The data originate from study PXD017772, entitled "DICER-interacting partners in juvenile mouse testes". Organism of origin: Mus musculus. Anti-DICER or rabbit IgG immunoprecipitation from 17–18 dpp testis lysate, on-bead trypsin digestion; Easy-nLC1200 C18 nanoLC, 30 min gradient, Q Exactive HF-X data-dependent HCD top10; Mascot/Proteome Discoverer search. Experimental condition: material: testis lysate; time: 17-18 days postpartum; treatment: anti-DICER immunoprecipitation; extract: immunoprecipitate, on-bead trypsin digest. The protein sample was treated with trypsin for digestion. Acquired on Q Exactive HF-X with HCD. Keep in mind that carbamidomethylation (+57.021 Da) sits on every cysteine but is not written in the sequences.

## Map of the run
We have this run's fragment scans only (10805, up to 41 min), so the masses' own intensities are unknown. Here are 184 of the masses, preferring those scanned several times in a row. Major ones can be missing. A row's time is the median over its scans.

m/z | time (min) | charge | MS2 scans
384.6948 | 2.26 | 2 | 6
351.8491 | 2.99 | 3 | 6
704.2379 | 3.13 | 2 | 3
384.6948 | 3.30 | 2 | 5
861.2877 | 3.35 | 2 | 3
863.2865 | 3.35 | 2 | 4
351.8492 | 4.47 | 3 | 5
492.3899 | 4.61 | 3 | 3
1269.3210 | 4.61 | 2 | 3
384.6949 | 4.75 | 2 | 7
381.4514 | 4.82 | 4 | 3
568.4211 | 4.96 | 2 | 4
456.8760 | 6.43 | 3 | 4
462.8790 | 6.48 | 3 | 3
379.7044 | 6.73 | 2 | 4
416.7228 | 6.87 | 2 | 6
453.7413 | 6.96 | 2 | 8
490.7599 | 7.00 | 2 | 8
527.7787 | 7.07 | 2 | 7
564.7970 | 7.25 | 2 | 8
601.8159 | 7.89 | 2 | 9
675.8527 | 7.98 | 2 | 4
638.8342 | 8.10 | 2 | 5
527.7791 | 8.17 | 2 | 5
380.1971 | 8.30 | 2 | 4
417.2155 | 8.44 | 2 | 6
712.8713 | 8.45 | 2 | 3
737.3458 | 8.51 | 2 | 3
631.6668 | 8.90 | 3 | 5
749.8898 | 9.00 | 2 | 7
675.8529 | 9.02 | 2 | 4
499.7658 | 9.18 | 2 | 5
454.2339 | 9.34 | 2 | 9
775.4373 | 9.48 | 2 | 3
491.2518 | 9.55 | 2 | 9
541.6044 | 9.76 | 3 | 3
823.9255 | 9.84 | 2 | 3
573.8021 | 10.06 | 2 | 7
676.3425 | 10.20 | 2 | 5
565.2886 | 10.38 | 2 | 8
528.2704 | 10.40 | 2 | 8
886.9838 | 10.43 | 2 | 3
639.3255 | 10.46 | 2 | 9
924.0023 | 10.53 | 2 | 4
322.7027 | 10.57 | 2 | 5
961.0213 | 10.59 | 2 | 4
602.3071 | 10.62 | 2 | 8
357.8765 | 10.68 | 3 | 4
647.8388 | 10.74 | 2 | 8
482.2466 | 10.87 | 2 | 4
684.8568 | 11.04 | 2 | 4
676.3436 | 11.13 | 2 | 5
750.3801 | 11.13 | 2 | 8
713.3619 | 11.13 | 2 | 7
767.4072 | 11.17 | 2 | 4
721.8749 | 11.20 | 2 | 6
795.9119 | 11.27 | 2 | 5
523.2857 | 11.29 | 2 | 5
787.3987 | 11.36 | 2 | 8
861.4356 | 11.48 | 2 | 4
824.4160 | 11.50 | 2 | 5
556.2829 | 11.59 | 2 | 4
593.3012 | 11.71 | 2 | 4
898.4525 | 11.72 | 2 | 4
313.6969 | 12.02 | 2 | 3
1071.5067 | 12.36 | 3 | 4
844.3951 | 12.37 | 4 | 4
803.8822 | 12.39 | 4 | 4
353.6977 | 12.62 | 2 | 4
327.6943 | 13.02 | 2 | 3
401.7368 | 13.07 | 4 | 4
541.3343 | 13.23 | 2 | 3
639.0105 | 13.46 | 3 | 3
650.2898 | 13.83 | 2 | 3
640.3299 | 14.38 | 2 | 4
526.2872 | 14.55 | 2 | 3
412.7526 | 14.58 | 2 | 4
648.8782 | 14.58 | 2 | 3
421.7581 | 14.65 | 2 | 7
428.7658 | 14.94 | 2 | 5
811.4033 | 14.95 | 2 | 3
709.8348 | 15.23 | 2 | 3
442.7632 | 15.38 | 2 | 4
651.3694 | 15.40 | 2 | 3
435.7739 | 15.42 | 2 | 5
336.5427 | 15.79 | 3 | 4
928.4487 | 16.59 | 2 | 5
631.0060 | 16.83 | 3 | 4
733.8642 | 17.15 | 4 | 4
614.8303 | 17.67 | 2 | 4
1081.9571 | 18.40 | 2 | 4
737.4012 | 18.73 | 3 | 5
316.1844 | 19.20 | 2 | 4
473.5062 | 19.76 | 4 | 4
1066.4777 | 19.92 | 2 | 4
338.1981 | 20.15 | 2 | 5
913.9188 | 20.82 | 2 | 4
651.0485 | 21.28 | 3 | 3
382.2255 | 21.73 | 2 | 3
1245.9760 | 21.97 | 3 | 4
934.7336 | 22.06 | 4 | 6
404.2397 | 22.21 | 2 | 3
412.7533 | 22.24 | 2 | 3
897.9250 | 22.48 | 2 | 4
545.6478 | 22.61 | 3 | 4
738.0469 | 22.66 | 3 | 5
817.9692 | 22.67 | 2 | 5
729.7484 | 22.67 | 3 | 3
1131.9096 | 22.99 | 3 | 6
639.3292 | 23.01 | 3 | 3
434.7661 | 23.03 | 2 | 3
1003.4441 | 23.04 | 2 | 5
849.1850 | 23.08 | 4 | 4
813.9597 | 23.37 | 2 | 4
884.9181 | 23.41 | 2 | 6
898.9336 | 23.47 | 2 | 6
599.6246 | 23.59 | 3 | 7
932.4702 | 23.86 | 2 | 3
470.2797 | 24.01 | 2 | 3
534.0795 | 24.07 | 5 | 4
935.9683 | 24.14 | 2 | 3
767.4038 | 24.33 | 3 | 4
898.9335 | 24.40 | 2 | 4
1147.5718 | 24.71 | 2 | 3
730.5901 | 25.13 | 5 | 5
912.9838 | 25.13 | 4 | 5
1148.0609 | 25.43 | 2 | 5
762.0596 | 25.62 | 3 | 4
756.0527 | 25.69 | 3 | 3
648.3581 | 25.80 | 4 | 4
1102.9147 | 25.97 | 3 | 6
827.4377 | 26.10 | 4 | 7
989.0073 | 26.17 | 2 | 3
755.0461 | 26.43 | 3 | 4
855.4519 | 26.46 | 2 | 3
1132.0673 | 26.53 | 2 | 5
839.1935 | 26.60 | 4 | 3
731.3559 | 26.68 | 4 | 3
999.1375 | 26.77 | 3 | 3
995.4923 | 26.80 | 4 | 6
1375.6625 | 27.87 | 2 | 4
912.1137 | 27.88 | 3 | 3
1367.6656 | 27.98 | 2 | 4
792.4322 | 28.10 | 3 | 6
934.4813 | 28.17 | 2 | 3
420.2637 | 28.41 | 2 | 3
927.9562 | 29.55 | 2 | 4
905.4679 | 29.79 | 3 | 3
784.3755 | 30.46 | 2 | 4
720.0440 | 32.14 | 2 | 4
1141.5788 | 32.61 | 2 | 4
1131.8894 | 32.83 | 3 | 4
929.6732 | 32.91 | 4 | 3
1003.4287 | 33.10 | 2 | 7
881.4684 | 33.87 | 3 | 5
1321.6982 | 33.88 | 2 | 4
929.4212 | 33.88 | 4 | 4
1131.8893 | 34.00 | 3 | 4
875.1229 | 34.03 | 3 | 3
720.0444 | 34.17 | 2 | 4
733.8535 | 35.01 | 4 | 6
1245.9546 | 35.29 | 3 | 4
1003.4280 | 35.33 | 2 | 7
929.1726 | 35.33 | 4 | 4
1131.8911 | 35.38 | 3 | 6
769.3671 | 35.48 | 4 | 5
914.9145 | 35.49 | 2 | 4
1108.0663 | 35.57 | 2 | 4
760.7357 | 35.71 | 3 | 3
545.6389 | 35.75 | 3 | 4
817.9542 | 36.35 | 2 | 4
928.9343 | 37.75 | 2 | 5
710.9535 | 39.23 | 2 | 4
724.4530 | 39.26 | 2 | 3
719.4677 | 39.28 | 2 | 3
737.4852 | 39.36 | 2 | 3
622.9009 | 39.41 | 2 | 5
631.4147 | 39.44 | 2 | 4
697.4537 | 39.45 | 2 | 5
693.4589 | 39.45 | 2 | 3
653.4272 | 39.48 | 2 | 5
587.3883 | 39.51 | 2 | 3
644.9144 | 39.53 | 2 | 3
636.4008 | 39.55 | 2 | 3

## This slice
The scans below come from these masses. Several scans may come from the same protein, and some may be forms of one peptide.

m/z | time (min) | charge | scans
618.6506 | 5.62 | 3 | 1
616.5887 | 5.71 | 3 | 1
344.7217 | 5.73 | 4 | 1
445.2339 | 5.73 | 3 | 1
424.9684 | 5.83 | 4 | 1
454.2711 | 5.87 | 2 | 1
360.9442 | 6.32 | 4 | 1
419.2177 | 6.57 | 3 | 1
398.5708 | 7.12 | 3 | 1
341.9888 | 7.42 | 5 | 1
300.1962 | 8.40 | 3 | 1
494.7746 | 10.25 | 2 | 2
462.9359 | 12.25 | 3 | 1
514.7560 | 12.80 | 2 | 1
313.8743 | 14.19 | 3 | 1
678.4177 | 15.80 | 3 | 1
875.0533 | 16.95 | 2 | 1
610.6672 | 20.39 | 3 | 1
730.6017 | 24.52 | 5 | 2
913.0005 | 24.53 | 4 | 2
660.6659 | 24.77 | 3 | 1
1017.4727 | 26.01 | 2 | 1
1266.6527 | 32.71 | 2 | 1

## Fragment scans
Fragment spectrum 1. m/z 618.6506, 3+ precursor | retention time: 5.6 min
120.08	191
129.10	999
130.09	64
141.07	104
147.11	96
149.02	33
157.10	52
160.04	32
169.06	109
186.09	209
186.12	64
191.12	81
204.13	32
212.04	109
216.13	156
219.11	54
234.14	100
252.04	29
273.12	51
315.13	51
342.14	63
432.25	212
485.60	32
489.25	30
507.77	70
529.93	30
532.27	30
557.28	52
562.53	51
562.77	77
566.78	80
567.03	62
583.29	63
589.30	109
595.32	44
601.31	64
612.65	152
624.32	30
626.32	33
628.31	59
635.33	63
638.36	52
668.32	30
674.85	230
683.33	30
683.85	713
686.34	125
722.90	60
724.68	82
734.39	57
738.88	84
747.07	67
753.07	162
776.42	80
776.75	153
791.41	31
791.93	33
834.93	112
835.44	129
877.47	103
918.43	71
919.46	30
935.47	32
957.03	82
Leading candidate: ANSSKPPTGHTSKEPTSK
Confidence: very strong
Other contenders: -
Source protein: Aurora kinase A (Aurka, P97477)
Fragment matches:
* 129.10 = y(1)-H2O
* 683.85 = y(13)^2+
* 674.85 = y(13)-H2O^2+
* 432.25 = y(4)
* 186.09 = b(2)
* 216.13 = y(2)-H2O
* 612.65 = precursor-H2O^3+
* 835.44 = y(16)^2+ isotope
* 834.93 = y(16)^2+
* 169.06 = b(2)-NH3
* 877.47 = y(8)
* 234.14 = y(2)
* 147.11 = y(1)
* 776.42 = y(7)
* 507.77 = y(9)^2+
* 130.09 = y(1)-NH3
* 583.29 = b(12)^2+
* 635.33 = y(12)^2+
* 342.14 = b(4)-H2O
* 273.12 = b(3)
* 626.32 = y(12)-H2O^2+
* 791.41 = y(15)^2+
* 489.25 = b(10)^2+

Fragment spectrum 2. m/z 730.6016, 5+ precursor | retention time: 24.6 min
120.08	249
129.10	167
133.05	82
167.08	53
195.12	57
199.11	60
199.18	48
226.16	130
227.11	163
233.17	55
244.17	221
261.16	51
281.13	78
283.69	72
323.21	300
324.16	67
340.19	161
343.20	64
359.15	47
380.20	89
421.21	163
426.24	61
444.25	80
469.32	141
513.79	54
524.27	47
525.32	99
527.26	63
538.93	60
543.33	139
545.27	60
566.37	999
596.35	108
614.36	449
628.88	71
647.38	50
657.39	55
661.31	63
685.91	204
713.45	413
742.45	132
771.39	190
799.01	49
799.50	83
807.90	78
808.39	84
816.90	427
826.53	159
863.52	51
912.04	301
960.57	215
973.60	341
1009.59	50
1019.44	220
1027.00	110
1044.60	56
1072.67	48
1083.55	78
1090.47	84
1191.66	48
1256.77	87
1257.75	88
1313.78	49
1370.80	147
Leading candidate: unassigned

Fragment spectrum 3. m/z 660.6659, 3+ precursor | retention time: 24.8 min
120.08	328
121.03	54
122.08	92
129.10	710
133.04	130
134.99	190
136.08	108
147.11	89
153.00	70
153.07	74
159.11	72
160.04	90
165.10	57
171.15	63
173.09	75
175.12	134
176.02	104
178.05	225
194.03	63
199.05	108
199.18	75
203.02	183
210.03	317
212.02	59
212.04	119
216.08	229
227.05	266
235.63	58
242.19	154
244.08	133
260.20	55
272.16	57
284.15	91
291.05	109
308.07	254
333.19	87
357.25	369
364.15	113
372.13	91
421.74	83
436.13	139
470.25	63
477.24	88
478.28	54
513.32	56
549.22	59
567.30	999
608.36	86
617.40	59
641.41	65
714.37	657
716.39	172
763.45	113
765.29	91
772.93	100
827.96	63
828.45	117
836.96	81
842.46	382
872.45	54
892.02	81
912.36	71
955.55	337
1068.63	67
Leading candidate: CM(+15.99)QLTDFILKFPHSAR
Confidence: very strong
Other contenders: -
Source protein: Large ribosomal subunit protein eL14 (Rpl14, Q9CR57)
Fragment matches:
* 567.30 = y(5)
* 714.37 = y(6)
* 842.46 = y(7)
* 955.55 = y(8)
* 120.08 = imm F
* 308.07 = b(2)
* 716.39 = y(12)^2+
* 242.19 = int. LK
* 436.13 = b(3)
* 175.12 = y(1)
* 244.08 = b(2)-CH4SO
* 133.04 = a(1)
* 828.45 = y(14)-NH3^2+
* 364.15 = int. TDF
* 772.93 = y(13)^2+
* 372.13 = b(3)-CH4SO
* 284.15 = y(5)^2+
* 765.29 = b(6)
* 477.24 = int. LTDF
* 333.19 = y(3)
* 608.36 = y(10)^2+
* 421.74 = y(7)^2+
* 836.96 = y(14)^2+
* 912.36 = b(7)
* 1068.63 = y(9)
* 827.96 = y(14)-H2O^2+
* 470.25 = y(4)
* 549.22 = b(4)
* 235.63 = y(4)^2+

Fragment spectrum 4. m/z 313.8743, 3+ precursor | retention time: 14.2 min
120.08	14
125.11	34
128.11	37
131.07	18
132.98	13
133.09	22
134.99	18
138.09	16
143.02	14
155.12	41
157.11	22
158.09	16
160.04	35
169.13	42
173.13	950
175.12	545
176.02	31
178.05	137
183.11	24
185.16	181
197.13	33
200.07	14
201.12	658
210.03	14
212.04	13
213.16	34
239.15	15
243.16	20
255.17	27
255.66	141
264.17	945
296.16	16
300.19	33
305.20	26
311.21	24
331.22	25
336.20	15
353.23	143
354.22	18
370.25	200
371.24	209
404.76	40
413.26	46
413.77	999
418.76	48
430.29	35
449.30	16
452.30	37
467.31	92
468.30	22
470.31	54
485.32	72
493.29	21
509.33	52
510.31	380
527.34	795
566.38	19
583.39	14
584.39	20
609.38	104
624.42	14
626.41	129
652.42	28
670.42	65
Leading candidate: LSIVPVRR
Confidence: very strong
Other contenders: -
Source protein: Small ribosomal subunit protein uS5 (Rps2, P25444)
Fragment matches:
* 413.77 = y(7)^2+
* 173.13 = a(2)
* 264.17 = y(4)^2+
* 527.34 = y(4)
* 201.12 = b(2)
* 175.12 = y(1)
* 510.31 = y(4)-NH3
* 370.25 = y(6)^2+
* 185.16 = int. IV-CO
* 353.23 = int. PVR
* 255.66 = y(4)-NH3^2+
* 626.41 = y(5)
* 609.38 = y(5)-NH3
* 470.31 = precursor^2+
* 509.33 = y(4)-H2O
* 413.26 = y(3)-NH3
* 169.13 = int. VP-CO
* 404.76 = y(7)-H2O^2+
* 452.30 = int. VPVR
* 430.29 = y(3)
* 213.16 = int. IV
* 300.19 = int. SIV
* 197.13 = int. VP
* 305.20 = y(5)-NH3^2+
* 331.22 = y(2)
* 183.11 = b(2)-H2O
* 157.11 = y(1)-H2O
* 158.09 = y(1)-NH3

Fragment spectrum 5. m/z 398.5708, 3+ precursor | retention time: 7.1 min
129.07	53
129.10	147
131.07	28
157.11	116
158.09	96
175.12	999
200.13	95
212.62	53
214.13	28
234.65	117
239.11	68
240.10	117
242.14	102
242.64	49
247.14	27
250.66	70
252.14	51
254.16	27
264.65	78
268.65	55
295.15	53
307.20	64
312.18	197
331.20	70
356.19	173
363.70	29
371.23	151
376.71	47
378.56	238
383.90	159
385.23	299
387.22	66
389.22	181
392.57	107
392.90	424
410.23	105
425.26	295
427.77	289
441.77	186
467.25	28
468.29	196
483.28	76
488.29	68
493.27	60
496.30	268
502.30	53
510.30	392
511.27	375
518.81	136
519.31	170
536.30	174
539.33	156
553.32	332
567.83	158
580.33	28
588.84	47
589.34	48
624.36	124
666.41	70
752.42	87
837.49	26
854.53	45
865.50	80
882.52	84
Leading candidate: RRNTLQLHR
Confidence: very strong
Other contenders: -
Source protein: Large ribosomal subunit protein eL15 (Rpl15, Q9CZM2)
Fragment matches:
* 175.12 = y(1)
* 392.90 = precursor-NH3^3+
* 510.30 = b(8)^2+
* 511.27 = b(4)-NH3
* 553.32 = y(4)
* 385.23 = b(6)^2+
* 425.26 = y(3)
* 312.18 = y(2)
* 441.77 = b(7)^2+
* 536.30 = y(4)-NH3
* 519.31 = y(8)^2+
* 624.36 = b(5)-NH3
* 157.11 = b(2)^2+
* 392.57 = precursor-H2O^3+
* 410.23 = b(3)-NH3
* 158.09 = y(1)-NH3
* 752.42 = b(6)-NH3
* 882.52 = b(7)
* 865.50 = b(7)-NH3
* 264.65 = b(4)^2+
* 666.41 = y(5)
* 268.65 = y(4)-NH3^2+
* 295.15 = y(2)-NH3
* 376.71 = b(6)-NH3^2+
* 854.53 = a(7)
* 214.13 = b(3)^2+

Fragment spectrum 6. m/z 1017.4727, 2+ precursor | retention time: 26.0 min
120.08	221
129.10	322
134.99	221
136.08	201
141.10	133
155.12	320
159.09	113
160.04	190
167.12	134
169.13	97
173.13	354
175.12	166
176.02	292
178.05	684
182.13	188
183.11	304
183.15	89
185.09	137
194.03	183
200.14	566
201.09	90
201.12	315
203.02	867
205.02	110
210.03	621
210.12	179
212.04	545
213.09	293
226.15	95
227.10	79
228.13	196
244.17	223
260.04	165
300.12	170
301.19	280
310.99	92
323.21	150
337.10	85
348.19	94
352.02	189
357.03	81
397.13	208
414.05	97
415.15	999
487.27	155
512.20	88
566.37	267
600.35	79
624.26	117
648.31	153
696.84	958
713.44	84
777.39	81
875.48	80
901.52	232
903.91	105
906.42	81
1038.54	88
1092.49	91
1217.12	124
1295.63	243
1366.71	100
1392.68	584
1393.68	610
Leading candidate: QVPDSDPPCYQFLWGPK
Confidence: very strong
Other contenders: -
Source protein: MCG1035416 (mCG_1035416, A0ABJ3HKR0)
Fragment matches:
* 415.15 = int. PDSD
* 696.84 = y(11)^2+
* 1393.68 = y(11) isotope
* 1392.68 = y(11)
* 200.14 = a(2)
* 129.10 = y(1)-H2O
* 301.19 = y(3)
* 1295.63 = y(10)
* 244.17 = y(2)
* 120.08 = imm F
* 136.08 = imm Y
* 228.13 = b(2)
* 210.12 = b(2)-H2O
* 300.12 = int. PDS
* 487.27 = y(4)
* 648.31 = y(10)^2+
* 624.26 = b(6)-H2O
* 159.09 = imm W
* 903.91 = y(15)^2+
* 226.15 = y(2)-H2O
* 1038.54 = y(8)
* 512.20 = int. PDSDP
* 875.48 = y(7)
* 600.35 = y(5)

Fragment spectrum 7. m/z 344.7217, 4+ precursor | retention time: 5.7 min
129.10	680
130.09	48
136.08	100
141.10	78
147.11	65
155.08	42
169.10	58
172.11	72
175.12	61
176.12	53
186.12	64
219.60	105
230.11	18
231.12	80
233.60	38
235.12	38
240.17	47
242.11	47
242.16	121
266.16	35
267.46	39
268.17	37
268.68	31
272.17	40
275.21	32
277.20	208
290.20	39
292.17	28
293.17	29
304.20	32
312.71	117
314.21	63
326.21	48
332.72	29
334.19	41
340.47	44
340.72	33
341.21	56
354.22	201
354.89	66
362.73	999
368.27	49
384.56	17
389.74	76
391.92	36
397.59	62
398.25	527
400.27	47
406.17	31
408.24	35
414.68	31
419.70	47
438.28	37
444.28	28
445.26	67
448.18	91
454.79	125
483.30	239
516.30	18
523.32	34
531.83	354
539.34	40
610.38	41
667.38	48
Leading candidate: GKKPGLAPARKPR
Confidence: very strong
Other contenders: -
Source protein: Histone H1t (H1-6, Q07133)
Fragment matches:
* 362.73 = y(6)^2+
* 398.25 = y(7)^2+
* 531.83 = y(10)^2+
* 483.30 = y(9)^2+
* 354.22 = y(6)-NH3^2+
* 454.79 = y(8)^2+
* 242.16 = y(6)^3+
* 389.74 = y(7)-NH3^2+
* 354.89 = y(10)^3+
* 186.12 = b(2)
* 314.21 = y(5)^2+
* 397.59 = y(11)^3+
* 175.12 = y(1)
* 169.10 = b(2)-NH3
* 326.21 = b(10)^3+
* 400.27 = y(3)
* 340.47 = precursor-NH3^4+
* 155.08 = int. PG
* 610.38 = y(5)-NH3
* 272.17 = y(2)
* 539.34 = y(4)-NH3
* 268.17 = int. PGL
* 523.32 = y(10)-NH3^2+
* 340.72 = precursor-NH3^4+ isotope

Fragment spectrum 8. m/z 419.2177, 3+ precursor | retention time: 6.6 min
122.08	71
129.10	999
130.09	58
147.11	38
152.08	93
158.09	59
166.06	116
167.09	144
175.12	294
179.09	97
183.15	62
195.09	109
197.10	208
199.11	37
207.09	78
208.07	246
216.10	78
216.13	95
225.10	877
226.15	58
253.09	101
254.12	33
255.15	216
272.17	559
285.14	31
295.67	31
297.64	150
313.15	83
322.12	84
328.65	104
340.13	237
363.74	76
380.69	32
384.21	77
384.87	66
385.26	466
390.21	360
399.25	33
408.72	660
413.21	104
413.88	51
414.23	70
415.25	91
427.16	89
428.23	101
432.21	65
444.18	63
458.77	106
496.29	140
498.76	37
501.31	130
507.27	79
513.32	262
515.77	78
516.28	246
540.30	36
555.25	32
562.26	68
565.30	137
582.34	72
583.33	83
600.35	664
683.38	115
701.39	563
Leading candidate: SHDSKTSQLPR
Confidence: very strong
Other contenders: -
Source protein: Myelin expression factor 2 (Myef2, Q8C854)
Fragment matches:
* 225.10 = b(2)
* 600.35 = y(5)
* 701.39 = y(6)
* 272.17 = y(2)
* 385.26 = y(3)
* 390.21 = y(10)^3+
* 175.12 = y(1)
* 513.32 = y(4)
* 516.28 = y(9)^2+
* 340.13 = b(3)
* 255.15 = y(2)-NH3
* 197.10 = a(2)
* 496.29 = y(4)-NH3
* 683.38 = y(6)-H2O
* 458.77 = y(8)^2+
* 328.65 = b(6)^2+
* 413.21 = precursor-H2O^3+
* 253.09 = int. HD
* 216.13 = int. SK
* 415.25 = y(7)^2+
* 427.16 = b(4)
* 322.12 = b(3)-H2O
* 507.27 = y(9)-H2O^2+
* 207.09 = b(2)-H2O
* 216.10 = int. SQ
* 582.34 = y(5)-H2O
* 432.21 = int. DSKT
* 158.09 = y(1)-NH3
* 555.25 = b(5)

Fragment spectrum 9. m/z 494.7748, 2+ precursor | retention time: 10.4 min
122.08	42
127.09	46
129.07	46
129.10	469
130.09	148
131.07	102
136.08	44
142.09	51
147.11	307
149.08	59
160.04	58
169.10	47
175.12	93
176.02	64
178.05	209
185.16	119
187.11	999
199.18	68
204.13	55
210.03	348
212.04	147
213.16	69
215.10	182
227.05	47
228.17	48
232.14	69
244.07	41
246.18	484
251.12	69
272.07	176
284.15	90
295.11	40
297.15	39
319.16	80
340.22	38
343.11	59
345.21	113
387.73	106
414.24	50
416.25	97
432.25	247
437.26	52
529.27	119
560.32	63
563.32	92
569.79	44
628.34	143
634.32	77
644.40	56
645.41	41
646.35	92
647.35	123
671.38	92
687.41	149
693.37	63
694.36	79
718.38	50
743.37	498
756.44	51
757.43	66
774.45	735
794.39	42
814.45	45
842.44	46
Leading candidate: DVSGLRDVK
Confidence: very strong
Other contenders: -
Source protein: GTP-binding protein 4 (Gtpbp4, Q99ME9)
Fragment matches:
* 187.11 = a(2)
* 774.45 = y(7)
* 743.37 = b(7)
* 246.18 = y(2)
* 129.10 = y(1)-H2O
* 147.11 = y(1)
* 215.10 = b(2)
* 687.41 = y(6)
* 130.09 = y(1)-NH3
* 628.34 = b(6)
* 387.73 = y(7)^2+
* 757.43 = y(7)-NH3
* 437.26 = y(8)^2+
* 756.44 = y(7)-H2O
* 228.17 = y(2)-H2O
* 842.44 = b(8)
* 814.45 = a(8)

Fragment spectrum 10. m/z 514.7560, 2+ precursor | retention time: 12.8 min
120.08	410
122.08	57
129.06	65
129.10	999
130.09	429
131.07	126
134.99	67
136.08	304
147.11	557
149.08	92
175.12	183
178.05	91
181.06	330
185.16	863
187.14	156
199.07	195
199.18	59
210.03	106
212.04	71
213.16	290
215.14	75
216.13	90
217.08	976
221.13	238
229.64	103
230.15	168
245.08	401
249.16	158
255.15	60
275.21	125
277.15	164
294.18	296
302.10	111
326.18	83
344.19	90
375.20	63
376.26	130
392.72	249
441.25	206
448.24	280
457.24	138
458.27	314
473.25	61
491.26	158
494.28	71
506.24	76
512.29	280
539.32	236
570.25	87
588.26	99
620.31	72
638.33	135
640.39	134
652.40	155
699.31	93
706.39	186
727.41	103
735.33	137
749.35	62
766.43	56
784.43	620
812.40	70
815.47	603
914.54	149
Leading candidate: DEGSKAFFK
Confidence: very strong
Other contenders: -
Source protein: ADP/ATP translocase 2 (Slc25a5, P51881)
Fragment matches:
* 129.10 = y(1)-H2O
* 217.08 = a(2)
* 784.43 = y(7)
* 147.11 = y(1)
* 130.09 = y(1)-NH3
* 120.08 = imm F
* 245.08 = b(2)
* 294.18 = y(2)
* 448.24 = y(8)-H2O^2+
* 512.29 = y(4)
* 392.72 = y(7)^2+
* 441.25 = y(3)
* 277.15 = y(2)-NH3
* 457.24 = y(8)^2+
* 735.33 = b(7)
* 640.39 = y(5)
* 302.10 = b(3)
* 727.41 = y(6)
* 588.26 = b(6)
* 344.19 = int. GSKA
* 216.13 = int. SK
* 570.25 = b(6)-H2O
* 506.24 = precursor-NH3^2+
* 494.28 = y(4)-H2O
* 766.43 = y(7)-H2O
Further peaks fit a co-eluting peptide: IVYLYTKK/2 at m/z 514.31, with b(2) 213.16, y(2) 275.21, y(4) 539.32, y(5) 652.40, y(6) 815.47, y(7) 914.54

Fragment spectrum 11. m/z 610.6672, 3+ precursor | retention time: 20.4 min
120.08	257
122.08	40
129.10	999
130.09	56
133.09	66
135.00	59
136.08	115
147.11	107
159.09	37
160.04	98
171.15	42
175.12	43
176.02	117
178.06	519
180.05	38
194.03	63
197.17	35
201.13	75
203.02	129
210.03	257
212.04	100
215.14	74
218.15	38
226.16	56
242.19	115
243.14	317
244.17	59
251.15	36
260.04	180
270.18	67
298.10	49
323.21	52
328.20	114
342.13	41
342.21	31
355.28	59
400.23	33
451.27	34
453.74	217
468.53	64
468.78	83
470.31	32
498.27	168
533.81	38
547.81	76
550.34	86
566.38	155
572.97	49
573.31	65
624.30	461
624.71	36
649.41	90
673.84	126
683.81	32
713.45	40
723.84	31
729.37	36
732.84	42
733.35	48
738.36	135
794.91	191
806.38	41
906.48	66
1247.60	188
Leading candidate: IKLEVPEDLRQMCAK
Confidence: strong
Other contenders: -
Source protein: Fragile X messenger ribonucleoprotein 1 (Fmr1, P35922)
Fragment matches:
* 129.10 = y(1)-H2O
* 624.30 = y(10)^2+
* 453.74 = y(7)^2+
* 794.91 = y(13)^2+
* 1247.60 = y(10)
* 738.36 = y(12)^2+
* 673.84 = y(11)^2+
* 242.19 = b(2)
* 147.11 = y(1)
* 201.13 = y(2)-NH3
* 906.48 = y(7)
* 573.31 = y(14)^3+ isotope
* 355.28 = b(3)
* 130.09 = y(1)-NH3
* 572.97 = y(14)^3+
* 342.13 = int. PED
* 218.15 = y(2)
* 342.21 = int. LEV

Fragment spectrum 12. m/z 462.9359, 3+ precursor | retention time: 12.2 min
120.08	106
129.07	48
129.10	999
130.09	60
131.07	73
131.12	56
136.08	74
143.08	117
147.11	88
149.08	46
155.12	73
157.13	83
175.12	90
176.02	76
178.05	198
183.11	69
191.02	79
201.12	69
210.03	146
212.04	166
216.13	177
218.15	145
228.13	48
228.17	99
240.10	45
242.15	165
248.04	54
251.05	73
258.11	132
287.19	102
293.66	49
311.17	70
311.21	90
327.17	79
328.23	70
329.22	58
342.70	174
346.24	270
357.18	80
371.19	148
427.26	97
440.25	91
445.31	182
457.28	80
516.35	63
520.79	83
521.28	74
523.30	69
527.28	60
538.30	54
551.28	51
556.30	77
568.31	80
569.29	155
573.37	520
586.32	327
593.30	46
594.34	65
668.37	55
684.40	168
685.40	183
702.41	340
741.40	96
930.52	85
Leading candidate: SKLQEVEGAVKAK
Confidence: very strong
Other contenders: -
Source protein: Myosin-11 (Myh11, O08638)
Fragment matches:
* 129.10 = y(1)-H2O
* 573.37 = y(6)
* 702.41 = y(7)
* 586.32 = b(5)
* 346.24 = y(3)
* 445.31 = y(4)
* 216.13 = b(2)
* 342.70 = y(7)-H2O^2+
* 684.40 = y(7)-H2O
* 242.15 = int. LQ
* 569.29 = b(5)-NH3
* 371.19 = int. LQE
* 218.15 = y(2)
* 258.11 = int. QE
* 287.19 = y(6)^2+
* 228.17 = int. VK
* 440.25 = b(4)-NH3
* 311.21 = b(3)-H2O
* 147.11 = y(1)
* 930.52 = y(9)
* 520.79 = y(10)-H2O^2+
* 568.31 = b(5)-H2O
* 457.28 = b(4)
* 357.18 = int. QEV
* 521.28 = b(10)^2+
* 328.23 = y(3)-H2O
* 201.12 = y(2)-NH3
* 516.35 = y(5)
* 130.09 = y(1)-NH3
* 329.22 = b(3)
* 668.37 = b(6)-NH3
* 293.66 = b(5)^2+
* 228.13 = int. GAV
* 129.07 = int. GA
* 240.10 = int. QE-H2O

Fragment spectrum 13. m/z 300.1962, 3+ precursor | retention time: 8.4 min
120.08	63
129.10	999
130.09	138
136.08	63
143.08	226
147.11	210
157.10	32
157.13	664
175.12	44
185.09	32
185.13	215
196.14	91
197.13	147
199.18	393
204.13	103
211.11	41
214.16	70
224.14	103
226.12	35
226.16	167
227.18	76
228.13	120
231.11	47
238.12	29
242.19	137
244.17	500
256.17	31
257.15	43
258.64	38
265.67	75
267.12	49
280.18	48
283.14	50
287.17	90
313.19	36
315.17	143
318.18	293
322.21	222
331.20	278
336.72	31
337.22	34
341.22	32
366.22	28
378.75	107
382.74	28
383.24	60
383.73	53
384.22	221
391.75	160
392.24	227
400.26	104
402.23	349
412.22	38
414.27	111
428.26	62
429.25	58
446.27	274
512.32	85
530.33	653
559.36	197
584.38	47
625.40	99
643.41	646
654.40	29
Leading candidate: AAILKASPK
Confidence: very strong
Other contenders: -
Source protein: Large ribosomal subunit protein eL14 (Rpl14, Q9CR57)
Fragment matches:
* 129.10 = y(1)-H2O
* 157.13 = int. AI-CO
* 530.33 = y(5)
* 643.41 = y(6)
* 244.17 = y(2)
* 199.18 = int. IL-CO
* 402.23 = y(4)
* 331.20 = y(3)
* 143.08 = b(2)
* 322.21 = y(6)^2+
* 384.22 = y(4)-H2O
* 185.13 = int. AI
* 147.11 = y(1)
* 226.16 = y(2)-H2O
* 130.09 = y(1)-NH3
* 242.19 = int. LK
* 414.27 = y(8)^2+
* 378.75 = y(7)^2+
* 400.26 = int. LKAS
* 625.40 = y(6)-H2O
* 287.17 = int. KAS
* 512.32 = y(5)-H2O
* 227.18 = int. IL
* 265.67 = y(5)^2+
* 257.15 = y(5)-NH3^2+
* 313.19 = y(3)-H2O
* 185.09 = int. SP
* 157.10 = y(3)-H2O^2+
* 256.17 = b(3)

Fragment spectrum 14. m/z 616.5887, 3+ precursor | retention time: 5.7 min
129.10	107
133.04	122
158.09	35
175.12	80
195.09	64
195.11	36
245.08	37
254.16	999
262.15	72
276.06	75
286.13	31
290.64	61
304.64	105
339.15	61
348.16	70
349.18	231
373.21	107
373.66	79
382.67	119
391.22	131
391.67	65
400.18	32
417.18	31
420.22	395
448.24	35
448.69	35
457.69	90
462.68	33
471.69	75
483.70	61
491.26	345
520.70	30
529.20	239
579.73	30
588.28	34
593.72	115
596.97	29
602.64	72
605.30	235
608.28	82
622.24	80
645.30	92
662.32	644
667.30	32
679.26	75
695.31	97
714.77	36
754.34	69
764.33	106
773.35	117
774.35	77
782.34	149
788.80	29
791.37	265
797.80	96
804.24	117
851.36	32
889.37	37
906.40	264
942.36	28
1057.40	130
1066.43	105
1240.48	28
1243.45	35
Leading candidate: RPHGCSSCDEGNAASSR
Confidence: very strong
Other contenders: -
Source protein: E3 ubiquitin-protein ligase TRIM71 (Trim71, Q1PSW8)
Fragment matches:
* 254.16 = b(2)
* 662.32 = y(7)
* 420.22 = y(4)
* 491.26 = y(5)
* 791.37 = y(8)
* 906.40 = y(9)
* 529.20 = b(9)^2+
* 605.30 = y(6)
* 349.18 = y(3)
* 782.34 = b(7)
* 391.22 = b(3)
* 1057.40 = b(9)
* 133.04 = imm C(cam)
* 382.67 = b(7)-H2O^2+
* 773.35 = y(8)-H2O
* 593.72 = b(10)^2+
* 373.21 = b(3)-H2O
* 764.33 = b(7)-H2O
* 304.64 = b(5)^2+
* 1066.43 = y(10)
* 695.31 = b(6)
* 797.80 = y(15)^2+
* 645.30 = y(7)-NH3
* 608.28 = b(5)
* 175.12 = y(1)
* 622.24 = b(11)^2+
* 774.35 = y(8)-NH3
* 679.26 = b(12)^2+
* 276.06 = int. CD
* 471.69 = b(8)^2+
* 262.15 = y(2)
* 348.16 = b(6)^2+
* 754.34 = a(7)
* 391.67 = b(7)^2+
* 195.09 = int. HG
* 339.15 = b(6)-H2O^2+
* 245.08 = int. DE
* 889.37 = y(9)-NH3
* 714.77 = b(13)^2+
* 158.09 = y(1)-NH3
* 1243.45 = b(11)
* 448.24 = b(4)
* 462.68 = b(8)-H2O^2+
* 520.70 = b(9)-NH3^2+
* 788.80 = y(15)-H2O^2+
* 1240.48 = y(12)
* 942.36 = b(8)

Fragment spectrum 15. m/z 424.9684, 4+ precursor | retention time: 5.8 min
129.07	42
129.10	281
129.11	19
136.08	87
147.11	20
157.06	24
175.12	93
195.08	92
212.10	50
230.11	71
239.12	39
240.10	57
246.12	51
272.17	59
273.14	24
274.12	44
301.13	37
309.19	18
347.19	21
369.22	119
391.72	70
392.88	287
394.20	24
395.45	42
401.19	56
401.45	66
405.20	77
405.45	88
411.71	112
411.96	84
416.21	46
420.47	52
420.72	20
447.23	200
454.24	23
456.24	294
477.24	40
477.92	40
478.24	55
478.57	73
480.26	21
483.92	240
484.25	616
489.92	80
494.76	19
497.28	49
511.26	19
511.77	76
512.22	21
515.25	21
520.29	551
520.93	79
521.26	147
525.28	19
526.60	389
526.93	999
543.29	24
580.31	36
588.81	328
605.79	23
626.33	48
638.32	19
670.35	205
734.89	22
Leading candidate: TQQYHKEREQPPR
Confidence: very strong
Other contenders: -
Source protein: Paraspeckle component 1 (Pspc1, Q8R326)
Fragment matches:
* 520.29 = y(8)^2+
* 588.81 = y(9)^2+
* 456.24 = y(7)^2+
* 392.88 = y(9)^3+
* 670.35 = y(10)^2+
* 447.23 = y(10)^3+
* 369.22 = y(3)
* 175.12 = y(1)
* 136.08 = imm Y
* 489.92 = y(11)^3+
* 511.77 = y(8)-NH3^2+
* 230.11 = b(2)
* 391.72 = y(6)^2+
* 272.17 = y(2)
* 420.47 = precursor-H2O^4+
* 212.10 = b(2)-H2O
* 497.28 = y(4)
* 626.33 = y(5)
* 580.31 = y(9)-NH3^2+
* 543.29 = int. KERE
* 347.19 = y(8)^3+
* 480.26 = y(4)-NH3
* 420.72 = precursor-H2O^4+ isotope
* 511.26 = int. REQP
* 129.11 = imm R

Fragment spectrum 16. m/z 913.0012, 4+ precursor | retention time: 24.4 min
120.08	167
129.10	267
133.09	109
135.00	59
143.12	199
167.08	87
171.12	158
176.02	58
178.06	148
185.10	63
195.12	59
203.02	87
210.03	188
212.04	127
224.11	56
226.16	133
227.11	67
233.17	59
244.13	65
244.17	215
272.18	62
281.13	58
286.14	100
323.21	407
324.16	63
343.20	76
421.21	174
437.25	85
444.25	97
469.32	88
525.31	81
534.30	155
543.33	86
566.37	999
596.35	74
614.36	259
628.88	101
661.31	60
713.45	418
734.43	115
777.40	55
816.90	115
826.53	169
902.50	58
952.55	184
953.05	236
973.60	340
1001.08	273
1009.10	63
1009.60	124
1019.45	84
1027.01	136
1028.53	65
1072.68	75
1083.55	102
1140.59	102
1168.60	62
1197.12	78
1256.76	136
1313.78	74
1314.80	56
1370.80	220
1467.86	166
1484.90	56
Leading candidate: IEPRIPKPSTPPGSSCPPGN(-17.03)ILGGPSVFIFPPKPK
Confidence: very weak
Other contenders: -
Source protein: Ig gamma-3 chain C region (P03987), if the peptide is right
Fragment matches:
* 566.37 = y(5)
* 713.45 = y(6)
* 323.21 = int. PKP
* 973.60 = y(8)
* 129.10 = y(1)-H2O
* 1370.80 = b(13)
* 244.17 = y(2)
* 826.53 = y(7)
* 120.08 = imm F
* 1256.76 = y(11)
* 226.16 = y(2)-H2O
* 628.88 = y(11)^2+
* 286.14 = int. PST
* 469.32 = y(4)
* 1197.12 = b(24)^2+
* 1072.68 = y(9)
* 1313.78 = b(12)

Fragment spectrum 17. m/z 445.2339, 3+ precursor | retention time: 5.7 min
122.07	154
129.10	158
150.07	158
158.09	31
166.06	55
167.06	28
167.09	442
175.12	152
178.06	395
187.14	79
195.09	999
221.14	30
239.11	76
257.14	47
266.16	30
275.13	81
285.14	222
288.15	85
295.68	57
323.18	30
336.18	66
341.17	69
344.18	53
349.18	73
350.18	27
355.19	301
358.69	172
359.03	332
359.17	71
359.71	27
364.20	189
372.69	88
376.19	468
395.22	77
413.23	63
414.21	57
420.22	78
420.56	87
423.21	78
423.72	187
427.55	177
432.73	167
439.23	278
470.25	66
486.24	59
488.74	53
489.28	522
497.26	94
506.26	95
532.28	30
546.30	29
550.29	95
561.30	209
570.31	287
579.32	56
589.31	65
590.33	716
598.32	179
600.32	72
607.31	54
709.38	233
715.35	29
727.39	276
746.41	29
Leading candidate: GHKFHHTIGGSR
Confidence: very strong
Other contenders: -
Source protein: Large ribosomal subunit protein eL15 (Rpl15, Q9CZM2)
Fragment matches:
* 195.09 = b(2)
* 590.33 = y(6)
* 489.28 = y(5)
* 376.19 = y(4)
* 167.09 = a(2)
* 355.19 = y(7)-H2O^2+
* 570.31 = y(10)^2+
* 439.23 = precursor-H2O^3+
* 727.39 = y(7)
* 709.38 = y(7)-H2O
* 285.14 = int. FH
* 561.30 = y(10)-H2O^2+
* 364.20 = y(7)^2+
* 423.72 = y(8)-H2O^2+
* 432.73 = y(8)^2+
* 175.12 = y(1)
* 506.26 = y(9)^2+
* 550.29 = int. HKFH
* 497.26 = y(9)-H2O^2+
* 372.69 = b(6)^2+
* 275.13 = int. HH
* 423.21 = b(7)^2+
* 239.11 = int. HT
* 359.17 = y(4)-NH3
* 470.25 = b(4)
* 589.31 = b(5)-H2O
* 413.23 = int. HKF
* 414.21 = b(7)-H2O^2+
* 579.32 = a(5)
* 607.31 = b(5)
* 257.14 = int. FH-CO
* 158.09 = y(1)-NH3
* 323.18 = b(3)
* 266.16 = int. HK

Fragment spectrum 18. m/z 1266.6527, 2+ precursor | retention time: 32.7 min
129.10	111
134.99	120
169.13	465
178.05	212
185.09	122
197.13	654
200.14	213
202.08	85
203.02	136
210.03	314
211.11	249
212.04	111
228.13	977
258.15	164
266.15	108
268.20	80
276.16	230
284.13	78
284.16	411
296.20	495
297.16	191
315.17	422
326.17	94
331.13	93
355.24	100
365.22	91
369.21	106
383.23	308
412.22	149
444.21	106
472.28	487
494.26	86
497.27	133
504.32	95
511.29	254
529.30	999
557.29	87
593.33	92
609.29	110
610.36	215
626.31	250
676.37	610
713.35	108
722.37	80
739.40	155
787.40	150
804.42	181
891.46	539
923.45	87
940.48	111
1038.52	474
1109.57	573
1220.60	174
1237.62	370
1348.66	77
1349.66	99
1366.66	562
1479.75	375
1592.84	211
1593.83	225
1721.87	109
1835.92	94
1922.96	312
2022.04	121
Leading candidate: NLSPVVSNELLEQAFSQFGPVEK
Confidence: very strong
Other contenders: -
Source protein: Paraspeckle component 1 (Pspc1, Q8R326)
Fragment matches:
* 529.30 = y(5)
* 228.13 = b(2)
* 197.13 = int. PV
* 676.37 = y(6)
* 1109.57 = y(10)
* 1366.66 = y(12)
* 891.46 = y(8)
* 296.20 = int. PVV
* 472.28 = y(4)
* 1038.52 = y(9)
* 169.13 = int. PV-CO
* 315.17 = b(3)
* 284.16 = int. SPV
* 1479.75 = y(13)
* 1237.62 = y(11)
* 1922.96 = y(17)
* 383.23 = int. SPVV
* 511.29 = b(5)
* 626.31 = int. PVVSNE
* 211.11 = b(2)-NH3
* 276.16 = y(2)
* 1593.83 = y(14) isotope
* 610.36 = b(6)
* 200.14 = a(2)
* 1592.84 = y(14)
* 297.16 = b(3)-H2O
* 804.42 = y(7)
* 1220.60 = y(11)-NH3
* 258.15 = y(2)-H2O
* 787.40 = y(7)-NH3
* 412.22 = b(4)
* 497.27 = int. PVVSN
* 185.09 = int. SP
* 2022.04 = y(18)
* 940.48 = b(9)
* 129.10 = y(1)-H2O
* 1721.87 = y(15)
* 266.15 = int. SPV-H2O
* 444.21 = int. SNEL
* 1349.66 = y(12)-H2O isotope
* 1835.92 = y(16)
* 326.17 = int. PVE
* 331.13 = int. SNE
* 593.33 = b(6)-NH3
* 923.45 = b(9)-NH3
* 494.26 = b(5)-NH3
* 202.08 = int. SN
* 1348.66 = y(12)-H2O

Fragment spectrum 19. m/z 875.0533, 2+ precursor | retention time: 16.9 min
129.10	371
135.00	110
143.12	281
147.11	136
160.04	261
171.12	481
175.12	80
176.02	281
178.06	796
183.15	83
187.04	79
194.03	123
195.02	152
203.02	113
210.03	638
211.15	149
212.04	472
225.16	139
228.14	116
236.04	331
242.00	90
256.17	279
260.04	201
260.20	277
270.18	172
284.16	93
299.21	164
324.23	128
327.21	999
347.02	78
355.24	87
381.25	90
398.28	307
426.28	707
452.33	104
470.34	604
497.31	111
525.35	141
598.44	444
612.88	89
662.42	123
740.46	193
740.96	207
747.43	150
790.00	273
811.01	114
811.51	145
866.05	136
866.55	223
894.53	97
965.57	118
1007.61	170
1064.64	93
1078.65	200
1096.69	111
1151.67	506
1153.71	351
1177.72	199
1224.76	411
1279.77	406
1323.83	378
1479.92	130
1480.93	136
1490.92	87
Leading candidate: AVVGVVAGGGRIDKPILK
Confidence: strong
Other contenders: -
Source protein: Large ribosomal subunit protein uL2 (Rpl8, P62918)
Fragment matches:
* 327.21 = b(4)
* 426.28 = b(5)
* 470.34 = y(4)
* 1151.67 = b(13)
* 171.12 = b(2)
* 598.44 = y(5)
* 1224.76 = y(12)
* 1279.77 = b(14)
* 1323.83 = y(13)
* 129.10 = y(1)-H2O
* 1153.71 = y(11)
* 398.28 = a(5)
* 143.12 = a(2)
* 256.17 = int. VVG
* 260.20 = y(2)
* 790.00 = y(16)^2+
* 866.55 = precursor-NH3^2+
* 740.96 = y(15)^2+ isotope
* 740.46 = y(15)^2+
* 270.18 = b(3)
* 299.21 = a(4)
* 211.15 = int. PI
* 525.35 = b(6)
* 147.11 = y(1)
* 1480.93 = y(15) isotope
* 866.05 = precursor-H2O^2+
* 1479.92 = y(15)
* 324.23 = int. PIL
* 662.42 = y(13)^2+
* 228.14 = int. VAG
* 1096.69 = y(10)
* 612.88 = y(12)^2+
* 355.24 = int. VVGV
* 183.15 = int. PI-CO

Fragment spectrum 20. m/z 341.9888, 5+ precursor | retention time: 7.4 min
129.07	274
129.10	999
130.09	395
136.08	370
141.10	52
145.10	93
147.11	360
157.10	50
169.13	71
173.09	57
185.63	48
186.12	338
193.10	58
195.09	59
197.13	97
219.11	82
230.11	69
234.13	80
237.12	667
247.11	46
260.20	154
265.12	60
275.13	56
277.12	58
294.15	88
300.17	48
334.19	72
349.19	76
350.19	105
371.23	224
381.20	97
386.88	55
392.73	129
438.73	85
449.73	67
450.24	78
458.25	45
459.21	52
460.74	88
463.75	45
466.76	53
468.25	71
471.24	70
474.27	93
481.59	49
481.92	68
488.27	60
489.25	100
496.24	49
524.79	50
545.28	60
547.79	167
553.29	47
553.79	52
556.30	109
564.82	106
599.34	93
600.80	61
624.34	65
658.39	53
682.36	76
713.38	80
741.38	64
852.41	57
Leading candidate: GATYGKPVHHGVNQLK
Confidence: very strong
Other contenders: -
Source protein: Large ribosomal subunit protein eL15 (Rpl15, Q9CZM2)
Fragment matches:
* 129.10 = y(1)-H2O
* 130.09 = y(1)-NH3
* 136.08 = imm Y
* 147.11 = y(1)
* 129.07 = b(2)
* 371.23 = y(3)-NH3
* 260.20 = y(2)
* 556.30 = y(10)-NH3^2+
* 564.82 = y(10)^2+
* 450.24 = int. TYGK
* 349.19 = int. YGK
* 334.19 = int. PVH
* 230.11 = b(3)
* 466.76 = y(8)^2+
* 658.39 = y(6)
* 458.25 = y(8)-NH3^2+

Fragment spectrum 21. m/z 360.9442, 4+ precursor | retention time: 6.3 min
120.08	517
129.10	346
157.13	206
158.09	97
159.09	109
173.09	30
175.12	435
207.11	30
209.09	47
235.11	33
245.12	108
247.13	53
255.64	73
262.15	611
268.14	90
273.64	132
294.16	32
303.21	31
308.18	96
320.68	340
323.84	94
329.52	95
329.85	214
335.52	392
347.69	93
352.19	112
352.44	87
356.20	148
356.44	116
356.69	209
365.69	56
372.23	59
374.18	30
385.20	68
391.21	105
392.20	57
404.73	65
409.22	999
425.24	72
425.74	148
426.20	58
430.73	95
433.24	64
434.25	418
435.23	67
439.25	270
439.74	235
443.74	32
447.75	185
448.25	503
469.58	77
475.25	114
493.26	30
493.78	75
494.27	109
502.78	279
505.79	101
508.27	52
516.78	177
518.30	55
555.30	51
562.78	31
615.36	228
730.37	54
Leading candidate: QRNGVRPSHFSR
Confidence: very strong
Other contenders: -
Source protein: Small ribosomal subunit protein eS19 (Rps19, Q9CZX8)
Fragment matches:
* 409.22 = y(3)
* 262.15 = y(2)
* 120.08 = imm F
* 448.25 = b(8)^2+
* 175.12 = y(1)
* 439.25 = b(8)-H2O^2+
* 439.74 = b(8)-NH3^2+
* 356.69 = precursor-NH3^4+
* 516.78 = b(9)^2+
* 356.20 = b(6)^2+
* 273.64 = y(4)^2+
* 356.44 = precursor-H2O^4+
* 245.12 = y(2)-NH3
* 391.21 = y(3)-H2O
* 158.09 = y(1)-NH3
* 347.69 = b(6)-NH3^2+
* 268.14 = b(2)-NH3
* 435.23 = y(7)-NH3^2+
* 404.73 = b(7)^2+
* 392.20 = y(3)-NH3
* 365.69 = y(6)^2+
* 730.37 = y(6)
* 508.27 = b(9)-NH3^2+
* 555.30 = b(5)
* 235.11 = int. FS
* 443.74 = y(7)^2+
* 207.11 = int. FS-CO

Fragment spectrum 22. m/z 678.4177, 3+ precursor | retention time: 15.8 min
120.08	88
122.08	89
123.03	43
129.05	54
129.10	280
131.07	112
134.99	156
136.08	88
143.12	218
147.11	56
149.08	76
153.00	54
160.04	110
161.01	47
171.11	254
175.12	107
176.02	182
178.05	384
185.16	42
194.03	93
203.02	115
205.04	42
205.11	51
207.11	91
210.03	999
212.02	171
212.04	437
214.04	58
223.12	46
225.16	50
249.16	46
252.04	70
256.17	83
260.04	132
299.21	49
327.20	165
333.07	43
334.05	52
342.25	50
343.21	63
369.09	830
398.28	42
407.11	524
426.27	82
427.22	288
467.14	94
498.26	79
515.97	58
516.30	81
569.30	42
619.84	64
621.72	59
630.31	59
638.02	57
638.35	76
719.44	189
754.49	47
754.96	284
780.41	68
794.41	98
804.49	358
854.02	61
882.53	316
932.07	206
Relative to scan 19, the neutral mass is about 284.14 Da heavier. Recurring here: that scan's b(2), b(4) and b(5). Moved by the same mass, divided by the ion's charge: that scan's y(4) to 754.49 (y(7) here), y(12)^2+ to 754.96 (y(15)^2+ here), y(13)^2+ to 804.49 (y(16)^2+ here), y(15)^2+ to 882.53 (y(18)^2+ here), y(16)^2+ to 932.07 (y(19)^2+ here).
Leading candidate: AVVGVVAGGGRIDKPILKAGR
Confidence: strong
Other contenders: -
Source protein: Large ribosomal subunit protein uL2 (Rpl8, P62918)
Fragment matches:
* 804.49 = y(16)^2+
* 882.53 = y(18)^2+
* 754.96 = y(15)^2+
* 171.11 = b(2)
* 143.12 = a(2)
* 932.07 = y(19)^2+
* 719.44 = y(14)^2+
* 327.20 = b(4)
* 175.12 = y(1)
* 256.17 = int. VVG
* 426.27 = b(5)
* 854.02 = y(17)^2+
* 621.72 = y(19)^3+
* 299.21 = a(4)
* 754.49 = y(7)
* 398.28 = a(5)

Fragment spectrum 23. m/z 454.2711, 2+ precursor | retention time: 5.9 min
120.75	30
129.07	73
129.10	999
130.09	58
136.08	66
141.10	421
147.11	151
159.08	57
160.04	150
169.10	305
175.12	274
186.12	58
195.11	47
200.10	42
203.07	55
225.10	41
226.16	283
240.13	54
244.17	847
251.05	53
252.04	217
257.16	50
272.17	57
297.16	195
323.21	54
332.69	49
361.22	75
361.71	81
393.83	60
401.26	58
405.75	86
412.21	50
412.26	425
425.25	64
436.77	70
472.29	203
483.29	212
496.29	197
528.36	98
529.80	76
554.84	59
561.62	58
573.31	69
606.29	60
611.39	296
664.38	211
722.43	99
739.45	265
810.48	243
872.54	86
Leading candidate: PAQKAPAPK
Confidence: very strong
Other contenders: -
Source protein: Large ribosomal subunit protein eL14 (Rpl14, Q9CR57)
Fragment matches:
* 129.10 = y(1)-H2O
* 244.17 = y(2)
* 412.26 = y(4)
* 141.10 = a(2)
* 169.10 = b(2)
* 611.39 = y(6)
* 226.16 = y(2)-H2O
* 739.45 = y(7)
* 810.48 = y(8)
* 483.29 = y(5)
* 664.38 = b(7)
* 496.29 = b(5)
* 297.16 = b(3)
* 147.11 = y(1)
* 722.43 = y(7)-NH3
* 405.75 = y(8)^2+
* 361.71 = y(7)-NH3^2+
* 425.25 = b(4)
* 130.09 = y(1)-NH3
* 240.13 = b(5)-NH3^2+
* 257.16 = int. QK
* 332.69 = b(7)^2+
* 200.10 = int. AQ

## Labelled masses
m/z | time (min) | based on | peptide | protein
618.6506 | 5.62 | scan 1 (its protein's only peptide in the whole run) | ANSSKPPTGHTSKEPTSK | Aurka (rests on one peptide)
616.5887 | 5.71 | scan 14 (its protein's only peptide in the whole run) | RPHGCSSCDEGNAASSR | Trim71 (rests on one peptide)
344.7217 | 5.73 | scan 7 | GKKPGLAPARKPR | H1-6
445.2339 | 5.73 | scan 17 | GHKFHHTIGGSR | Rpl15
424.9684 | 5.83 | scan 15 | TQQYHKEREQPPR | Pspc1
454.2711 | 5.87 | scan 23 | PAQKAPAPK | Rpl14
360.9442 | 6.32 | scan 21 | QRNGVRPSHFSR | Rps19
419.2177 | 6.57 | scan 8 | SHDSKTSQLPR | Myef2
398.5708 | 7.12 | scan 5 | RRNTLQLHR | Rpl15
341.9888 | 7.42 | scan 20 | GATYGKPVHHGVNQLK | Rpl15
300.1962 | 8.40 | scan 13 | AAILKASPK | Rpl14
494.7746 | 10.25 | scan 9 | DVSGLRDVK | Gtpbp4
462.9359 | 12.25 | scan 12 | SKLQEVEGAVKAK | Myh11
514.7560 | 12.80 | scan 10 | DEGSKAFFK | Slc25a5
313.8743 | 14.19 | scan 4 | LSIVPVRR | Rps2
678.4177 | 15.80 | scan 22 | AVVGVVAGGGRIDKPILKAGR | Rpl8
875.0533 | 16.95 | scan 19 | AVVGVVAGGGRIDKPILK | Rpl8
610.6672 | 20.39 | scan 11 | IKLEVPEDLRQMCAK | Fmr1
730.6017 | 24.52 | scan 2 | unknown | -
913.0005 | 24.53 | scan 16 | IEPRIPKPSTPPGSSCPPGN(-17.03)ILGGPSVFIFPPKPK (only a guess) | Ig gamma-3 chain C region (P03987), if the peptide is right
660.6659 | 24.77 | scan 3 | CM(+15.99)QLTDFILKFPHSAR | Rpl14
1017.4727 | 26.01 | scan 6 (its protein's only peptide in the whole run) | QVPDSDPPCYQFLWGPK | MCG1035416 (A0ABJ3HKR0) (rests on one peptide)
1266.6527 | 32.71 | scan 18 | NLSPVVSNELLEQAFSQFGPVEK | Pspc1

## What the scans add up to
- Scans 3, 13 and 23: 3 peptides of Large ribosomal subunit protein eL14 (Rpl14, Q9CR57). These scans cover residues 54-69, 133-141 and 203-211 of its 217 residues.
- Scans 5, 17 and 20: 3 peptides of Large ribosomal subunit protein eL15 (Rpl15, Q9CZM2). These scans cover residues 78-93, 177-188 and 194-202 of its 204 residues.
- Scans 15 and 18: 2 peptides of Paraspeckle component 1 (Pspc1, Q8R326). These scans cover residues 161-183 and 251-263 of its 523 residues.
- Scans 19 and 22: 2 peptides of Large ribosomal subunit protein uL2 (Rpl8, P62918). These scans cover residues 164-184 of its 257 residues.